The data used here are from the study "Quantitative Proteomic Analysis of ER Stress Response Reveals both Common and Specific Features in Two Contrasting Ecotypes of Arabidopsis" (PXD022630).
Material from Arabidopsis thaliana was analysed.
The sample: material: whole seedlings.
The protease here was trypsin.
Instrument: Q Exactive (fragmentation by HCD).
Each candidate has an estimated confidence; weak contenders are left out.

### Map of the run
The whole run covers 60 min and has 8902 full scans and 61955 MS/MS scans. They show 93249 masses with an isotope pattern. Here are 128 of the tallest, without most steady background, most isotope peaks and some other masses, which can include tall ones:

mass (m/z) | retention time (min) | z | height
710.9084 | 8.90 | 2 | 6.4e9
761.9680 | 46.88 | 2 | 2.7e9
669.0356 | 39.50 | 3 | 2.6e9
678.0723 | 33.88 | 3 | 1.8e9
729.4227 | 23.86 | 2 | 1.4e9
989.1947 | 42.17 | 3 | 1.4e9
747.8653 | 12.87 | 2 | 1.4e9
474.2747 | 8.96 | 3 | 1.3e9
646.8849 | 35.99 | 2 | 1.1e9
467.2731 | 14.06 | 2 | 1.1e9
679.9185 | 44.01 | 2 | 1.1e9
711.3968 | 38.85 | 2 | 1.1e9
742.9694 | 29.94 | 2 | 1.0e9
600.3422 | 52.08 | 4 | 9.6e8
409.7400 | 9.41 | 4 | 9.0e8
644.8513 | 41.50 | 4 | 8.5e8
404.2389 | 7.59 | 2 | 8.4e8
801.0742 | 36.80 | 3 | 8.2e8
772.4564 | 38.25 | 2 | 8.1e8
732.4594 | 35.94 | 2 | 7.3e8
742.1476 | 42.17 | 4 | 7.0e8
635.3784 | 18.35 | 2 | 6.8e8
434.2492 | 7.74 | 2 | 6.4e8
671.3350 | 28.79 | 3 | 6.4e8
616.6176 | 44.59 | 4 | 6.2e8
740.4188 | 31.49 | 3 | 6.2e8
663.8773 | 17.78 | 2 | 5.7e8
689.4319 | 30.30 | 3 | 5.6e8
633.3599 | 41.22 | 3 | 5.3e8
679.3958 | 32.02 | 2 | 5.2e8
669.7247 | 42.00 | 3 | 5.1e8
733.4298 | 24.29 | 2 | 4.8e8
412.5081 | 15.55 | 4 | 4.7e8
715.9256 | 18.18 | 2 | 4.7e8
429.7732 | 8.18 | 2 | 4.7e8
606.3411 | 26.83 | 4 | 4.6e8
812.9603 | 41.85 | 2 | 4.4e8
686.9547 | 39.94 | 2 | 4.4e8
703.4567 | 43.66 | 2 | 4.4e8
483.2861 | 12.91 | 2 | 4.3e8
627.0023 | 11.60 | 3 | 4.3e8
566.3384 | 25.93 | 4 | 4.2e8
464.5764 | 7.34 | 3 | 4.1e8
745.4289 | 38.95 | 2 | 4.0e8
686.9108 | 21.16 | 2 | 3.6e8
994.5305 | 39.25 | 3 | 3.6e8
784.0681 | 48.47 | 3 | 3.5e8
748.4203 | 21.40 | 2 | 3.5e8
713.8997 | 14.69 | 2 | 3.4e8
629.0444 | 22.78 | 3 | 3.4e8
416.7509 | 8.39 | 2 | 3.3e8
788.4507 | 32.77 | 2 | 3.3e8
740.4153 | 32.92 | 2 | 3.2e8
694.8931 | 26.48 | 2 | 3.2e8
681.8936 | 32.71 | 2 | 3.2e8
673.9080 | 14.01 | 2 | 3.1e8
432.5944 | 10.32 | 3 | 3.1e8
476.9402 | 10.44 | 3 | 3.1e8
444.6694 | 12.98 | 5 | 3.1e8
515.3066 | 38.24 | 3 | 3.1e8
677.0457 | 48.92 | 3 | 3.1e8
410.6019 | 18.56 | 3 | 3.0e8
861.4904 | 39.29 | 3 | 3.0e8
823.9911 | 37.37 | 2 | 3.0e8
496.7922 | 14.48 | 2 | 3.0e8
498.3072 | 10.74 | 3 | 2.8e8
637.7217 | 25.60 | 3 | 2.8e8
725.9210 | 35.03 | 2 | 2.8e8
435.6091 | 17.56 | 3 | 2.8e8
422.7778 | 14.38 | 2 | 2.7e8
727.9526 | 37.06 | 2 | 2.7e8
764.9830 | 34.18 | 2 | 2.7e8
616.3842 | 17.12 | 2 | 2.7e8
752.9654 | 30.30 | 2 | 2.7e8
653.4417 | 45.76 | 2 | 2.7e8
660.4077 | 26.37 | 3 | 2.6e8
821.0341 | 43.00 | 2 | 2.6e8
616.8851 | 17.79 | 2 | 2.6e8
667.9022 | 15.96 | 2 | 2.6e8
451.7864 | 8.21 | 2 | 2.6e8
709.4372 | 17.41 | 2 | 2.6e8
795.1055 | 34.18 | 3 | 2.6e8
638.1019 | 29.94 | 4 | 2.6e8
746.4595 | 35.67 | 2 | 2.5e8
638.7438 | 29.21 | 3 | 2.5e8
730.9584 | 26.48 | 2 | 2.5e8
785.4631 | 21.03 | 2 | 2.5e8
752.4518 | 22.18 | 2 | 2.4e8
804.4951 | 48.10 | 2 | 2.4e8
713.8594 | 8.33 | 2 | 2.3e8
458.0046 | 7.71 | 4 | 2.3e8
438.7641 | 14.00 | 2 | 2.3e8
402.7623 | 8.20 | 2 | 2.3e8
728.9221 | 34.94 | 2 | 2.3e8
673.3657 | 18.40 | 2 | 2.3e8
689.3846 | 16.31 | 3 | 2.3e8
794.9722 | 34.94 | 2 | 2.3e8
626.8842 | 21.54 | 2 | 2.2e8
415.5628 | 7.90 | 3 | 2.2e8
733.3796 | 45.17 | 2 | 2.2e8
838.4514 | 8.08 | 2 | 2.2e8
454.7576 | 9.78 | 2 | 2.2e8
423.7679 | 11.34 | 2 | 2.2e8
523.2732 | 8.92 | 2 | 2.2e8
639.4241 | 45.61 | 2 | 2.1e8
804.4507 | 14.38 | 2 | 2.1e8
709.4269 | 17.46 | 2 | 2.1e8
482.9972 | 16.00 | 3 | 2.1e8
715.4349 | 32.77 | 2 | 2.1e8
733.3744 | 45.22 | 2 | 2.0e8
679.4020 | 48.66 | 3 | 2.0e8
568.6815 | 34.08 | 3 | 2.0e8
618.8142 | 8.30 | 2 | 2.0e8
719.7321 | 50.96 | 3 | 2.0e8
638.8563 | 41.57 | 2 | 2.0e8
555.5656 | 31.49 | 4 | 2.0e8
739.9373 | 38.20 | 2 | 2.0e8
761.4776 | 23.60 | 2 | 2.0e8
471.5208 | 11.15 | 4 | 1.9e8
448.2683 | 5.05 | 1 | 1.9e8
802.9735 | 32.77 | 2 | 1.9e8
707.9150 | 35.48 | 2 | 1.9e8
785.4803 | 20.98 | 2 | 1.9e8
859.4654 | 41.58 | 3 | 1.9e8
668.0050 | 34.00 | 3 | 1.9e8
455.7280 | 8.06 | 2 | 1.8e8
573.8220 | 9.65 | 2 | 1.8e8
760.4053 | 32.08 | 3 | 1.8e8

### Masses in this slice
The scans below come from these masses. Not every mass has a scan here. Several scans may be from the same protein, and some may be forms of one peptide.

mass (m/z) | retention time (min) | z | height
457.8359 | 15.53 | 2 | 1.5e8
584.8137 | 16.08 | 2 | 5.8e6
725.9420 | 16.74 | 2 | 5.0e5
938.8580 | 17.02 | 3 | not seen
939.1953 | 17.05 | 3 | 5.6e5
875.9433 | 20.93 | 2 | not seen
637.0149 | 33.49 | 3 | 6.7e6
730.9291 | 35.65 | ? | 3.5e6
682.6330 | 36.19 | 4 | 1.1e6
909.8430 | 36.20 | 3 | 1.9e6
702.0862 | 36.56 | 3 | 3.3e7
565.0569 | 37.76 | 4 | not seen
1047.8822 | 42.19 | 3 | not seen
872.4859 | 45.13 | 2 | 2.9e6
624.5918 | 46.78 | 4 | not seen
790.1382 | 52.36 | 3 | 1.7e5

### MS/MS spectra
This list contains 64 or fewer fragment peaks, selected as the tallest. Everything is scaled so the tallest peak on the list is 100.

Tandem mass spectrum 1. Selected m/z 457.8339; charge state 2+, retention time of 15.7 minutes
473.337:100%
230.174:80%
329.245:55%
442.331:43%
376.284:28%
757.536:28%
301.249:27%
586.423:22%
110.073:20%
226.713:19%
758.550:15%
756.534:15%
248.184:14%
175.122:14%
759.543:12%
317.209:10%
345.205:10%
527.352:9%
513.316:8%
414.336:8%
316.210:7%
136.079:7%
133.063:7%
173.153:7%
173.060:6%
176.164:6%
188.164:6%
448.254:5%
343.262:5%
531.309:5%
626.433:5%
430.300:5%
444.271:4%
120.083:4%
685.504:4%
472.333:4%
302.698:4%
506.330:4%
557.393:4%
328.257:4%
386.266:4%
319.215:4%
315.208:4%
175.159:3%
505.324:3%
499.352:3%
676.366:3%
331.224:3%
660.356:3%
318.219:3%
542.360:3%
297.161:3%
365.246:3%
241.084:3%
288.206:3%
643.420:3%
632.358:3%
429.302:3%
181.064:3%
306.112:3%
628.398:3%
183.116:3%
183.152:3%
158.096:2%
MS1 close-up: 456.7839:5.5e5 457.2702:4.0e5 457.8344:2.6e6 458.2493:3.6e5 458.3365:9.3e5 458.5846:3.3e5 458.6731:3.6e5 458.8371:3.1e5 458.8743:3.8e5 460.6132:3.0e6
Assignments: none made
Candidate: none found

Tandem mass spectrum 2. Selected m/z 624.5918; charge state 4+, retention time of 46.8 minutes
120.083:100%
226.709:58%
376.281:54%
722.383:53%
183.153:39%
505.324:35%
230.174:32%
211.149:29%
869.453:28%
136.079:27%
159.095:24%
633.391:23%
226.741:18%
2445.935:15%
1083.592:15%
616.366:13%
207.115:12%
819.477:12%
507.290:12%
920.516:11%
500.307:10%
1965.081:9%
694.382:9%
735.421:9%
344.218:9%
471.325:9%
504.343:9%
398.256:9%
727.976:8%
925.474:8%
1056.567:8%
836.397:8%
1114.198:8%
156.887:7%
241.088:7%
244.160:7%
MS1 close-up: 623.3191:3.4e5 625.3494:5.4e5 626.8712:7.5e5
Assignments: 376.281 (y1 +K[+229.1629]), 505.324 (y2 +E), 633.391 (y3 +Q), 819.477 (y4 +W), 920.516 (y5 +T), 1083.592 (y6 +Y), 344.218 (b1 +[+229.1629]-N), 507.290 (b2 +Y), 722.383 (b4 +SQ), 869.453 (b5 +F), 244.160 (y2-H2O++), 616.366 (y3-NH3), 694.382 (a4), 183.153 (int PI-CO), 211.149 (int PI), 120.083 (F immonium), 136.079 (Y immonium), 159.095 (W immonium), 230.174 (intact tag)
Candidate: [+229.1629]-NYSQFVSFPIYTWQEK[+229.1629] - 0.99

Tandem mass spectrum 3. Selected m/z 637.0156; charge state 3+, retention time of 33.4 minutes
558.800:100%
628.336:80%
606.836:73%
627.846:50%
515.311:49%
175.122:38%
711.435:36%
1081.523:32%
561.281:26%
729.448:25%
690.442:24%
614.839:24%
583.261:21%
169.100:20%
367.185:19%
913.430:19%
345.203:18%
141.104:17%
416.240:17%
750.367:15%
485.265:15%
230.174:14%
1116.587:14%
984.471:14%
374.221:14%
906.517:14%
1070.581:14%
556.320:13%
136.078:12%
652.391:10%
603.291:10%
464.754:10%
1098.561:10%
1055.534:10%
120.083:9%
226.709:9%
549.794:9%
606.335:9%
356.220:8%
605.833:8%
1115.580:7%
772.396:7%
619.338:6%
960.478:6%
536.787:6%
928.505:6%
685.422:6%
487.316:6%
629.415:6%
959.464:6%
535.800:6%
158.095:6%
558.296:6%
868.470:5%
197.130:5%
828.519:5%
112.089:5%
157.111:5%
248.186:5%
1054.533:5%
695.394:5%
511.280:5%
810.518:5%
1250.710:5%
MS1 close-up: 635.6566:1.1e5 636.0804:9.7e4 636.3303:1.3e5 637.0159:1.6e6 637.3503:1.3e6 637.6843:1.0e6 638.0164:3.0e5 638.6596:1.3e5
Assignments: 175.122 (y1 +R), 374.221 (y3 +AQ), 603.291 (y5 +ND), 750.367 (y6 +F), 913.430 (y7 +Y), 984.471 (y8 +A), 1081.523 (y9 +P), 345.203 (b1 +[+229.1629]-D), 416.240 (b2 +A), 515.311 (b3 +V), 729.448 (b5 +IT), 828.519 (b6 +V), 157.111 (y1-H2O), 158.095 (y1-NH3), 711.435 (b5-H2O), 487.316 (a3), 112.089 (R-NH3 immonium), 120.083 (F immonium), 136.078 (Y immonium), 230.174 (intact tag)
Candidate: [+229.1629]-DAVITVPAYFNDAQR - 0.99

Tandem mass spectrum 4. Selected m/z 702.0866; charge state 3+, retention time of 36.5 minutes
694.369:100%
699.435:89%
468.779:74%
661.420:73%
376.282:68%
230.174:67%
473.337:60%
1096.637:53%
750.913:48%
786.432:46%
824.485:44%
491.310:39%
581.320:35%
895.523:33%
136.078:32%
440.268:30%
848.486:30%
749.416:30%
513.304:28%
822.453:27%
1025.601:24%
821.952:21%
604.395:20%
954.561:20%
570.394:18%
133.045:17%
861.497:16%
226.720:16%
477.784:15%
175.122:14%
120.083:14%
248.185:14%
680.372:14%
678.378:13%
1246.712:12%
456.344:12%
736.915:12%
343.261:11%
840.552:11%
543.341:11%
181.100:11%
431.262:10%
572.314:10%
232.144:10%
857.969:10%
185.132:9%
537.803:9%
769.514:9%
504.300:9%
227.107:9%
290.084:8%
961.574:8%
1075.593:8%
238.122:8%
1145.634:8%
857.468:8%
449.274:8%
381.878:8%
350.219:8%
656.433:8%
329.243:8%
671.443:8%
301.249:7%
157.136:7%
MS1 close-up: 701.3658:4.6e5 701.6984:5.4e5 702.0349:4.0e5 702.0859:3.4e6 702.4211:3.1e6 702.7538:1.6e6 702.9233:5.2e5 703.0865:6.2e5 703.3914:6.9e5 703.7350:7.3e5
Assignments: 376.282 (y1 +K[+229.1629]), 491.310 (y2 +D), 604.395 (y3 +L), 661.420 (y4 +G), 824.485 (y5 +Y), 895.523 (y6 +A), 343.261 (b1 +[+229.1629]-I), 456.344 (b2 +I), 570.394 (b3 +N), 699.435 (b4 +E), 954.561 (b7 +PTG), 1025.601 (b8 +A), 1096.637 (b9 +A), 671.443 (a4), 157.136 (int AI-CO), 185.132 (int AI), 227.107 (int EP), 136.078 (Y immonium), 230.174 (intact tag)
Candidate: [+229.1629]-IINEPTGAAIAYGLDK[+229.1629] - 0.99

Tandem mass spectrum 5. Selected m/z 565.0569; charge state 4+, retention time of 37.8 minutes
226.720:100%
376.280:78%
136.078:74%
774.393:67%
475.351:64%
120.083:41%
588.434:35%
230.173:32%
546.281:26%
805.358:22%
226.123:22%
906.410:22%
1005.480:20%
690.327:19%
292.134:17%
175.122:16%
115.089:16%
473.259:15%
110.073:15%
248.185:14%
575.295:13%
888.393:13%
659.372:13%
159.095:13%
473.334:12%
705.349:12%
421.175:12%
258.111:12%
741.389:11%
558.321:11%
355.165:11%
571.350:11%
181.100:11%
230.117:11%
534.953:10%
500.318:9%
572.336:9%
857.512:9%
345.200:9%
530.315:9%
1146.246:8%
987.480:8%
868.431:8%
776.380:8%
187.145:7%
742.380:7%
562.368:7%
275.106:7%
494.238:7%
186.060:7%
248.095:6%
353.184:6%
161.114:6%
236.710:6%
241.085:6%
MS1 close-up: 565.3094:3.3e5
Assignments: 376.280 (y1 +K[+229.1629]), 475.351 (y2 +V), 588.434 (y3 +L), 345.200 (b1 +[+229.1629]-D), 575.295 (b3 +TE), 690.327 (b4 +D), 805.358 (b5 +D), 906.410 (b6 +T), 1005.480 (b7 +V), 888.393 (b6-H2O), 987.480 (b7-H2O), 421.175 (int YQE), 136.078 (Y immonium), 230.173 (intact tag)
Candidate: [+229.1629]-DTEDDTVYQEMILVK[+229.1629] - 0.99

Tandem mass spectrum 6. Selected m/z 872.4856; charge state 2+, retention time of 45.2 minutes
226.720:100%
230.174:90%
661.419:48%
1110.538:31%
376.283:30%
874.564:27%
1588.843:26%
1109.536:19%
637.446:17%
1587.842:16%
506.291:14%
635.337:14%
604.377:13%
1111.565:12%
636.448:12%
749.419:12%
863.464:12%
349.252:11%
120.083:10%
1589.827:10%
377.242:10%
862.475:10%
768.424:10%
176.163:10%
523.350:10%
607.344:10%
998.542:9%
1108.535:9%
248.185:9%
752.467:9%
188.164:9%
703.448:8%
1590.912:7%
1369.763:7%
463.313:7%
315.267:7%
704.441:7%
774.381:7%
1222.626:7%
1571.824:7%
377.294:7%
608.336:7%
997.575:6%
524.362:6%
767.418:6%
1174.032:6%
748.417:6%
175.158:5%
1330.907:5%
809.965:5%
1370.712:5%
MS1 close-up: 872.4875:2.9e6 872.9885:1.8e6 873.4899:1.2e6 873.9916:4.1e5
Assignments: 376.283 (y1 +K[+229.1629]), 523.350 (y2 +F), 636.448 (y3 +L), 377.242 (b1 +[+229.1629]-F), 506.291 (b2 +E), 635.337 (b3 +E), 748.417 (b4 +L), 862.475 (b5 +N), 1108.535 (b7 +MD), 349.252 (a1), 607.344 (a3), 863.464 (precursor-H2O++), 120.083 (F immonium), 230.174 (intact tag), 524.362 (y2 M+1)
Candidate: [+229.1629]-FEELNMDLFK[+229.1629] - 0.99

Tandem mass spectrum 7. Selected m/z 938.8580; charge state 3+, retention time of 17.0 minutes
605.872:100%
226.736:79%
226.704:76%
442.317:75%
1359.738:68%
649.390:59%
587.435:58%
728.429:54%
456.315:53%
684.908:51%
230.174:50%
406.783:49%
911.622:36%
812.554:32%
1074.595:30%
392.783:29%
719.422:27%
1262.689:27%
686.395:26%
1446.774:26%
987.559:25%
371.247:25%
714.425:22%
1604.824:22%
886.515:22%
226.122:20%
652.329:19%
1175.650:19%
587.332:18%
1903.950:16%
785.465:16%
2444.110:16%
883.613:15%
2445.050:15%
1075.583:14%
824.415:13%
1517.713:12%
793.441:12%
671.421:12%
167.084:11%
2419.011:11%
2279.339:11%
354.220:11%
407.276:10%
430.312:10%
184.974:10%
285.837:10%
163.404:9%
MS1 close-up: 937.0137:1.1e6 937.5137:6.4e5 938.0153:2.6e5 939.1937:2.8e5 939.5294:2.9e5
Assignments: 371.247 (y3 +PVR), 587.332 (y5 +SE), 686.395 (y6 +V), 785.465 (y7 +V), 886.515 (y8 +T), 987.559 (y9 +T), 1074.595 (y10 +S), 1175.650 (y11 +T), 1262.689 (y12 +S), 1359.738 (y13 +P), 1446.774 (y14 +S), 1604.824 (y16 +SA), 1903.950 (y19 +PSD), 587.435 (b1 +[+229.1629]-K[+229.1629]), 812.554 (b3 +PQ), 406.783 (b3++), 911.622 (b4 +V), 456.315 (b4++), 605.872 (b7++ +PSD), 649.390 (b8++ +S), 684.908 (b9++ +A), 728.429 (b10++ +S), 354.220 (y3-NH3), 719.422 (b10-H2O++), 226.122 (int PQ), 230.174 (intact tag), 1075.583 (y10 M+1)
Candidate: [+229.1629]-K[+229.1629]PQVPSDSASPSTSTTVVSEPVR - 0.99

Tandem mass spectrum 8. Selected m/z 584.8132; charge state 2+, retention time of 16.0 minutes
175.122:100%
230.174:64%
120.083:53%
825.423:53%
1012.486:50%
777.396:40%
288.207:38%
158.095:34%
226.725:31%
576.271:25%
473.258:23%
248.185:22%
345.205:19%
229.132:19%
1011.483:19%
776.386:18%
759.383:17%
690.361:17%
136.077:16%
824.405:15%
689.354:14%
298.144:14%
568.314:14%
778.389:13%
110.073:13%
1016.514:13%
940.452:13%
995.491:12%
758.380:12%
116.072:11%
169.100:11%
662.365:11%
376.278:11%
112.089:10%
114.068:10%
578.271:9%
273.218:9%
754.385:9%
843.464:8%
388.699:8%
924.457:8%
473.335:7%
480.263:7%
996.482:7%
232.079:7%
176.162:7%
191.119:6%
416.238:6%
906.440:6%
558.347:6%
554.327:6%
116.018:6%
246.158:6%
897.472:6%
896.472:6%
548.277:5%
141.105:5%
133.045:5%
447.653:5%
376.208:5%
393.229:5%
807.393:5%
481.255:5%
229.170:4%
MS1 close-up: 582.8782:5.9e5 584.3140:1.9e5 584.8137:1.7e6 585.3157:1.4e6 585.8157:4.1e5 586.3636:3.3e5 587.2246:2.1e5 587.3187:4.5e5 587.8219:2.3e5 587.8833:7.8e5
Assignments: 175.122 (y1 +R), 246.158 (y2 +A), 393.229 (y3 +F), 480.263 (y4 +S), 824.405 (y7 +AC[+57.0215]L), 345.205 (b1 +[+229.1629]-D), 416.238 (b2 +A), 576.271 (b3 +C[+57.0215]), 689.354 (b4 +L), 776.386 (b5 +S), 158.095 (y1-NH3), 229.132 (y2-NH3), 376.208 (y3-NH3), 807.393 (y7-NH3), 758.380 (b5-H2O), 548.277 (a3), 112.089 (R-NH3 immonium), 120.083 (F immonium), 133.045 (C(cam) immonium), 230.174 (intact tag)
Candidate: [+229.1629]-DAC[+57.0215]LSFAR - 0.99

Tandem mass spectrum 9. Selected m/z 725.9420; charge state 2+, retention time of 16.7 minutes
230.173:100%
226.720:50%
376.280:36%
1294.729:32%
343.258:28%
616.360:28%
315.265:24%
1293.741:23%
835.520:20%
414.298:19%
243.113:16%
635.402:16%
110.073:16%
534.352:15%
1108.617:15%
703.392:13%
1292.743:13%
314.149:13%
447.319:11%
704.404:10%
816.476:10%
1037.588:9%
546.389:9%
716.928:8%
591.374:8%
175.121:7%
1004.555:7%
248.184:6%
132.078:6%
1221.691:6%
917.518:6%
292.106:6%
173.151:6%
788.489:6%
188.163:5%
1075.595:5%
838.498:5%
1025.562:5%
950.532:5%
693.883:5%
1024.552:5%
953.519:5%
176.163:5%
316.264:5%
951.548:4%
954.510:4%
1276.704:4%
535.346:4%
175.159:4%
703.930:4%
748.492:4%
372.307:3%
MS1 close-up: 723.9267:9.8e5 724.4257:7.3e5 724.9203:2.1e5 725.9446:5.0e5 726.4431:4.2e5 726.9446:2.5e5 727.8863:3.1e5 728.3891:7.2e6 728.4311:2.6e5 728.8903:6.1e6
Assignments: 376.280 (y1 +K[+229.1629]), 447.319 (y2 +A), 534.352 (y3 +S), 635.402 (y4 +T), 748.492 (y5 +I), 835.520 (y6 +S), 1037.588 (y8 +SD), 1108.617 (y9 +A), 343.258 (b1 +[+229.1629]-I), 414.298 (b2 +A), 616.360 (b4 +SD), 703.392 (b5 +S), 816.476 (b6 +I), 917.518 (b7 +T), 1004.555 (b8 +S), 1075.595 (b9 +A), 315.265 (a1), 788.489 (a6), 716.928 (precursor-H2O++), 230.173 (intact tag), 316.264 (a1 M+1), 535.346 (y3 M+1), 704.404 (b5 M+1)
Candidate: [+229.1629]-IASDSITSAK[+229.1629] - 0.99

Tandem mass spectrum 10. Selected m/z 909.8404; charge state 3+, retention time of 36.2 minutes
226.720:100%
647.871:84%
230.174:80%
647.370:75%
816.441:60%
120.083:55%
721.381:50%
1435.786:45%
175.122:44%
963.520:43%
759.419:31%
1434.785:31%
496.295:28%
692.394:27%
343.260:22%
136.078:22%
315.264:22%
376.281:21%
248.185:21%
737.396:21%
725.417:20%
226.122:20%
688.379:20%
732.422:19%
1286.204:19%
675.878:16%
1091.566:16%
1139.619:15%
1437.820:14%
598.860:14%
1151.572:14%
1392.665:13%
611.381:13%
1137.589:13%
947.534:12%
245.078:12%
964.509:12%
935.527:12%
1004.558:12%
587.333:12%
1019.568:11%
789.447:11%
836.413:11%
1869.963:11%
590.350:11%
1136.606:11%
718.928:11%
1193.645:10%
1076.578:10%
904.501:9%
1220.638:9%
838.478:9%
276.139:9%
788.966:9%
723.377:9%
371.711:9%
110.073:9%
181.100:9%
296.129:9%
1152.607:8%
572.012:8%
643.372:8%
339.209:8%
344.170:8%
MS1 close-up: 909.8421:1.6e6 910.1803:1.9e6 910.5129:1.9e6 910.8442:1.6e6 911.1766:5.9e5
Assignments: 175.122 (y1 +R), 721.381 (y7), 836.413 (y8 +D), 1434.785 (y14), 343.260 (b1 +[+229.1629]-I), 692.394 (b4 +YAD), 647.370 (b7++ +K[+229.1629]EN[+0.9840]), 675.878 (b8++ +G), 732.422 (b9++ +I), 788.966 (b10++ +I), 315.264 (a1), 136.078 (Y immonium), 230.174 (intact tag), 647.871 (b7++ M+1), 1435.786 (y14 M+1)
Candidate: [+229.1629]-IYADK[+229.1629]EN[+0.9840]GIITLTDSGIGMTR - 0.85

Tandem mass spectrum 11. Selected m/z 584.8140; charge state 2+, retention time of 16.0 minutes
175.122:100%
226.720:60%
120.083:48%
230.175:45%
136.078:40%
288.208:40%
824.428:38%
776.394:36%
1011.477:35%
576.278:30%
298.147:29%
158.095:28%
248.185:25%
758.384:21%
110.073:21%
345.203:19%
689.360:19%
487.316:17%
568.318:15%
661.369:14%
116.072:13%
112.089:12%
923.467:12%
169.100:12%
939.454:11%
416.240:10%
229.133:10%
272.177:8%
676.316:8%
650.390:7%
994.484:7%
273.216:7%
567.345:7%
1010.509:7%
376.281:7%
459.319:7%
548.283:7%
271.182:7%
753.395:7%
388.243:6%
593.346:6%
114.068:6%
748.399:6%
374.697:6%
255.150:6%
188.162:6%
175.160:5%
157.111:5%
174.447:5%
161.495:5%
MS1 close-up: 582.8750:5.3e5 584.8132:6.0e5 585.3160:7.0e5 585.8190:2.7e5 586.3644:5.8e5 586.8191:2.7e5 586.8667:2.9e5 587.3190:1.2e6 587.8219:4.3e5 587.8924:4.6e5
The same precursor as scan 8 and at about the same time. The peaks in common include that scan's b1, b2, b3, b4, b5 and y1.
Assignments: 175.122 (y1 +R), 593.346 (y5), 753.395 (y6 +C[+57.0215]), 824.428 (y7 +A), 345.203 (b1 +[+229.1629]-D), 416.240 (b2 +A), 576.278 (b3 +C[+57.0215]), 689.360 (b4 +L), 776.394 (b5 +S), 923.467 (b6 +F), 994.484 (b7 +A), 157.111 (y1-H2O), 158.095 (y1-NH3), 229.133 (y2-NH3), 758.384 (b5-H2O), 388.243 (a2), 548.283 (a3), 661.369 (a4), 748.399 (a5), 112.089 (R-NH3 immonium), 120.083 (F immonium), 230.175 (intact tag)
Candidate: [+229.1629]-DAC[+57.0215]LSFAR - 0.99

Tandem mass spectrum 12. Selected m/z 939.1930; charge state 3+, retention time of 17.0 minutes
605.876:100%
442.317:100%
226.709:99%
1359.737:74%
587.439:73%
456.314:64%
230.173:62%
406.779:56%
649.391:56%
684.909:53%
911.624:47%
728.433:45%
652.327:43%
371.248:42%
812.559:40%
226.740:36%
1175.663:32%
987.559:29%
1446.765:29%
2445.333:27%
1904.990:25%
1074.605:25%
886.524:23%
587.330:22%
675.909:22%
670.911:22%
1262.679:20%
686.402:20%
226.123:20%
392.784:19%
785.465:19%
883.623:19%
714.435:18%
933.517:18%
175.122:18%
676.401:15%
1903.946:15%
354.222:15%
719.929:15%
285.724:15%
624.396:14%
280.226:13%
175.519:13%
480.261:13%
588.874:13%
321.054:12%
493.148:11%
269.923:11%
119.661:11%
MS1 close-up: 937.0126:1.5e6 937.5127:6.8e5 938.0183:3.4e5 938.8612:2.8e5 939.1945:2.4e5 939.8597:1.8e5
Assignments: 175.122 (y1 +R), 371.248 (y3 +PV), 587.330 (y5 +SE), 686.402 (y6 +V), 785.465 (y7 +V), 886.524 (y8 +T), 987.559 (y9 +T), 1074.605 (y10 +S), 1175.663 (y11 +T), 1262.679 (y12 +S), 1359.737 (y13 +P), 1446.765 (y14 +S), 1903.946 (y19), 587.439 (b1 +[+229.1629]-K[+229.1629]), 812.559 (b3 +PQ), 406.779 (b3++), 911.624 (b4 +V), 456.314 (b4++), 605.876 (b7++ +PSD), 649.391 (b8++ +S), 684.909 (b9++ +A), 728.433 (b10++ +S), 354.222 (y3-NH3), 675.909 (b9-H2O++), 676.401 (b9-NH3++), 719.929 (b10-NH3++), 883.623 (a4), 226.123 (int PQ), 230.173 (intact tag)
Candidate: [+229.1629]-K[+229.1629]PQVPSDSASPSTSTTVVSEPVR selected as M+1 - 0.99

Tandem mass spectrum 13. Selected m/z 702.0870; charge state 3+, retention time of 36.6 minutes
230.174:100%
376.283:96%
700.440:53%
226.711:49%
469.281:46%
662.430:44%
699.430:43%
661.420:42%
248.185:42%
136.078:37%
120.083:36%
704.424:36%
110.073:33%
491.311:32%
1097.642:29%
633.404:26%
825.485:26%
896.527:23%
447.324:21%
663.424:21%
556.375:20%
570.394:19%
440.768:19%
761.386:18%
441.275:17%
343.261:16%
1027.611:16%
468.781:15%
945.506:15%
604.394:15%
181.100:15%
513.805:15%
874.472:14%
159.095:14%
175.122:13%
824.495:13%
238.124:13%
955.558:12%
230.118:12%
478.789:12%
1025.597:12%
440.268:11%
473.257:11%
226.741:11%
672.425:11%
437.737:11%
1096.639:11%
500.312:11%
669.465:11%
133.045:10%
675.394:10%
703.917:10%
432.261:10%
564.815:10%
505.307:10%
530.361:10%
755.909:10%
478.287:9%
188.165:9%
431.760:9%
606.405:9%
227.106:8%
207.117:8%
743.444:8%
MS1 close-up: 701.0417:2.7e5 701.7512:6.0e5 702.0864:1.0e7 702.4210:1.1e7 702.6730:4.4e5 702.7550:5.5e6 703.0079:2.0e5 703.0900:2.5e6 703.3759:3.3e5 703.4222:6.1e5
Same precursor as scan 4 and at about the same time. Recurring here: that scan's b4, b8, b9, y1, y2, y3, y4 and y5.
Assignments: 376.283 (y1 +K[+229.1629]), 491.311 (y2 +D), 604.394 (y3 +L), 661.420 (y4 +G), 824.495 (y5 +Y), 343.261 (b1 +[+229.1629]-I), 570.394 (b3 +IN), 699.430 (b4 +E), 1025.597 (b8), 1096.639 (b9 +A), 230.118 (int TGA), 136.078 (Y immonium), 230.174 (intact tag)
Candidate: [+229.1629]-IINEPTGAAIAYGLDK[+229.1629] - 0.99

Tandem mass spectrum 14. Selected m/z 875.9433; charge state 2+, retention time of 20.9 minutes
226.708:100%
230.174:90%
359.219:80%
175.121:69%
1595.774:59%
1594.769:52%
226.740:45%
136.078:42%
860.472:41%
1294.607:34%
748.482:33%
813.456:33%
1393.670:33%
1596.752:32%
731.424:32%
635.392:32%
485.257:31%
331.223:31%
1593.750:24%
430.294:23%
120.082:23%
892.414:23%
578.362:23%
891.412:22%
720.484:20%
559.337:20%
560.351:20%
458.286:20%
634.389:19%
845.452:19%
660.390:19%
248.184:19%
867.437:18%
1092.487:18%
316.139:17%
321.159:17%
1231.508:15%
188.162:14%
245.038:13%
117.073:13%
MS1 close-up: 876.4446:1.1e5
Assignments: 175.121 (y1 +R), 485.257 (y3 +FY), 891.412 (y6 +YNE), 359.219 (b1 +[+229.1629]-E), 458.286 (b2 +V), 559.337 (b3 +T), 660.390 (b4 +T), 731.424 (b5 +A), 860.472 (b6 +E), 321.159 (y2-NH3), 331.223 (a1), 430.294 (a2), 867.437 (precursor-NH3++), 120.082 (F immonium), 136.078 (Y immonium), 230.174 (intact tag), 892.414 (y6 M+1)
Candidate: [+229.1629]-EVTTAEYNEFYR - 0.99

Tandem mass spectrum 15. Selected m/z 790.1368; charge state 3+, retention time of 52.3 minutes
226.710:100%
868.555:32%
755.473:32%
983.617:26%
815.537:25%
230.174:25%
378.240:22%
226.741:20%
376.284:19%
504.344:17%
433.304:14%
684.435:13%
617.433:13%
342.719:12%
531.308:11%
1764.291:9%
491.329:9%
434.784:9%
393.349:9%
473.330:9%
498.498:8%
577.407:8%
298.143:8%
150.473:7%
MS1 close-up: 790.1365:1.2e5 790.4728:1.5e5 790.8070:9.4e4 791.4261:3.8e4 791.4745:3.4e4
Assignments: 376.284 (y1 +K[+229.1629]), 433.304 (y2 +G), 504.344 (y3 +A), 617.433 (y4 +L), 815.537 (y6 +PT), 983.617 (y8 +PA), 684.435 (b4), 755.473 (b5 +A), 868.555 (b6 +I), 434.784 (y7-H2O++), 230.174 (intact tag)
Candidate: [+229.1629]-QNIVAILDSAMPAPTLAGK[+229.1629] - 0.99

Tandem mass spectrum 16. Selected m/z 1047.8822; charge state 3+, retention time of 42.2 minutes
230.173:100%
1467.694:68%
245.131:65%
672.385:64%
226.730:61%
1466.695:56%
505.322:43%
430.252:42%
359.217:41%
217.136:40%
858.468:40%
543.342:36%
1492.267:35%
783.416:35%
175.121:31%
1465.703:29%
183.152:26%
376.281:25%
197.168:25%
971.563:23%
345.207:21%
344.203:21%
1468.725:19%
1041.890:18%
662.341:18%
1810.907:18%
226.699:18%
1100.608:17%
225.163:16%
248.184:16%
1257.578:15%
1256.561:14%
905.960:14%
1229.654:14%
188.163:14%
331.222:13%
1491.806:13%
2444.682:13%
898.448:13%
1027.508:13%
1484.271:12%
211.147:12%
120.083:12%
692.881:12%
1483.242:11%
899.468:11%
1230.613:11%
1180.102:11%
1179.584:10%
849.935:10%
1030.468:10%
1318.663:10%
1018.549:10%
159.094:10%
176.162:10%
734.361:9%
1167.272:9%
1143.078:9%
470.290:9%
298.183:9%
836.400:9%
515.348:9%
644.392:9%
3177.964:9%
Assignments: 376.281 (y1 +K[+229.1629]), 505.322 (y2 +E), 783.416 (y4 +YD), 898.448 (y5 +D), 1027.508 (y6 +E), 692.881 (y7++ +K[+229.1629]), 849.935 (y10++ +NAE), 899.468 (y11++ +V), 359.217 (b1 +[+229.1629]-E), 430.252 (b2 +A), 543.342 (b3 +L), 672.385 (b4 +E), 858.468 (b5 +W), 971.563 (b6 +L), 1100.608 (b7 +E), 1229.654 (b8 +E), 1179.584 (b16++), 1318.663 (b18++ +YD), 331.222 (a1), 515.348 (a3), 644.392 (a4), 1041.890 (precursor-NH3+++), 159.094 (W immonium), 230.173 (intact tag), 1180.102 (b16++ M+1)
Candidate: [+229.1629]-EALEWLEENVNAEK[+229.1629]EDYDEK[+229.1629] selected as M+1 - 0.80; or [+229.1629]-EALEWLEEN[+0.9840]VNAEK[+229.1629]EDYDEK[+229.1629] - 0.15
Deamidation and a 13C precursor both add about 1 Da.

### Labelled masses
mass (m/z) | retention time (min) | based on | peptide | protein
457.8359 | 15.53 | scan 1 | unlabelled | -
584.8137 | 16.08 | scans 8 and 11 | [+229.1629]-DAC[+57.0215]LSFAR | RanBP2-type domain-containing protein (A0A178W414)
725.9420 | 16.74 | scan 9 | [+229.1629]-IASDSITSAK[+229.1629] | HSP90-6
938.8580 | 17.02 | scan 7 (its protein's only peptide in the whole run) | [+229.1629]-K[+229.1629]PQVPSDSASPSTSTTVVSEPVR | AGO2 (rests on one peptide)
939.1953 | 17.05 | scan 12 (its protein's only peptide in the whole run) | [+229.1629]-K[+229.1629]PQVPSDSASPSTSTTVVSEPVR selected as M+1 | AGO2 (rests on one peptide)
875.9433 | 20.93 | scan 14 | [+229.1629]-EVTTAEYNEFYR | HSP90-6
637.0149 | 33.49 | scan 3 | [+229.1629]-DAVITVPAYFNDAQR | BIP3
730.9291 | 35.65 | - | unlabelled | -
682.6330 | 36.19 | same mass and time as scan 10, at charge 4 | [+229.1629]-IYADK[+229.1629]EN[+0.9840]GIITLTDSGIGMTR | HSP90-6
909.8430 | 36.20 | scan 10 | [+229.1629]-IYADK[+229.1629]EN[+0.9840]GIITLTDSGIGMTR | HSP90-6
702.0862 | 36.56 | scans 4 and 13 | [+229.1629]-IINEPTGAAIAYGLDK[+229.1629] | BIP3
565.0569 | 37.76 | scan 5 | [+229.1629]-DTEDDTVYQEMILVK[+229.1629] | RanBP2-type domain-containing protein (A0A178W414)
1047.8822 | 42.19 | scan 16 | [+229.1629]-EALEWLEENVNAEK[+229.1629]EDYDEK[+229.1629] selected as M+1 (uncertain) | BIP3
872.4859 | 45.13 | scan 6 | [+229.1629]-FEELNMDLFK[+229.1629] | BIP3
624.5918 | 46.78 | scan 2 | [+229.1629]-NYSQFVSFPIYTWQEK[+229.1629] | HSP90-6
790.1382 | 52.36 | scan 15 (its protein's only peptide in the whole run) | [+229.1629]-QNIVAILDSAMPAPTLAGK[+229.1629] | Protein misato homolog 1 (A0A654FWA6) (rests on one peptide)

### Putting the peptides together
- Scans 2, 9, 10 and 14: 4 peptides of Heat shock protein 90-6, mitochondrial (HSP90-6, F4JFN3). These scans cover residues 157-177, 294-309, 365-376 and 560-569 of its 799 residues.
- Scans 3, 4, 6, 13 and 16: 4 peptides of Heat shock 70 kDa protein BIP3 (BIP3, Q8H1B3). These scans cover residues 187-201, 218-233, 347-356 and 622-641 of its 675 residues.
- Scans 5, 8 and 11: 2 peptides of RanBP2-type domain-containing protein (At1g48570, A0A178W414). These scans cover residues 81-103 of its 455 residues.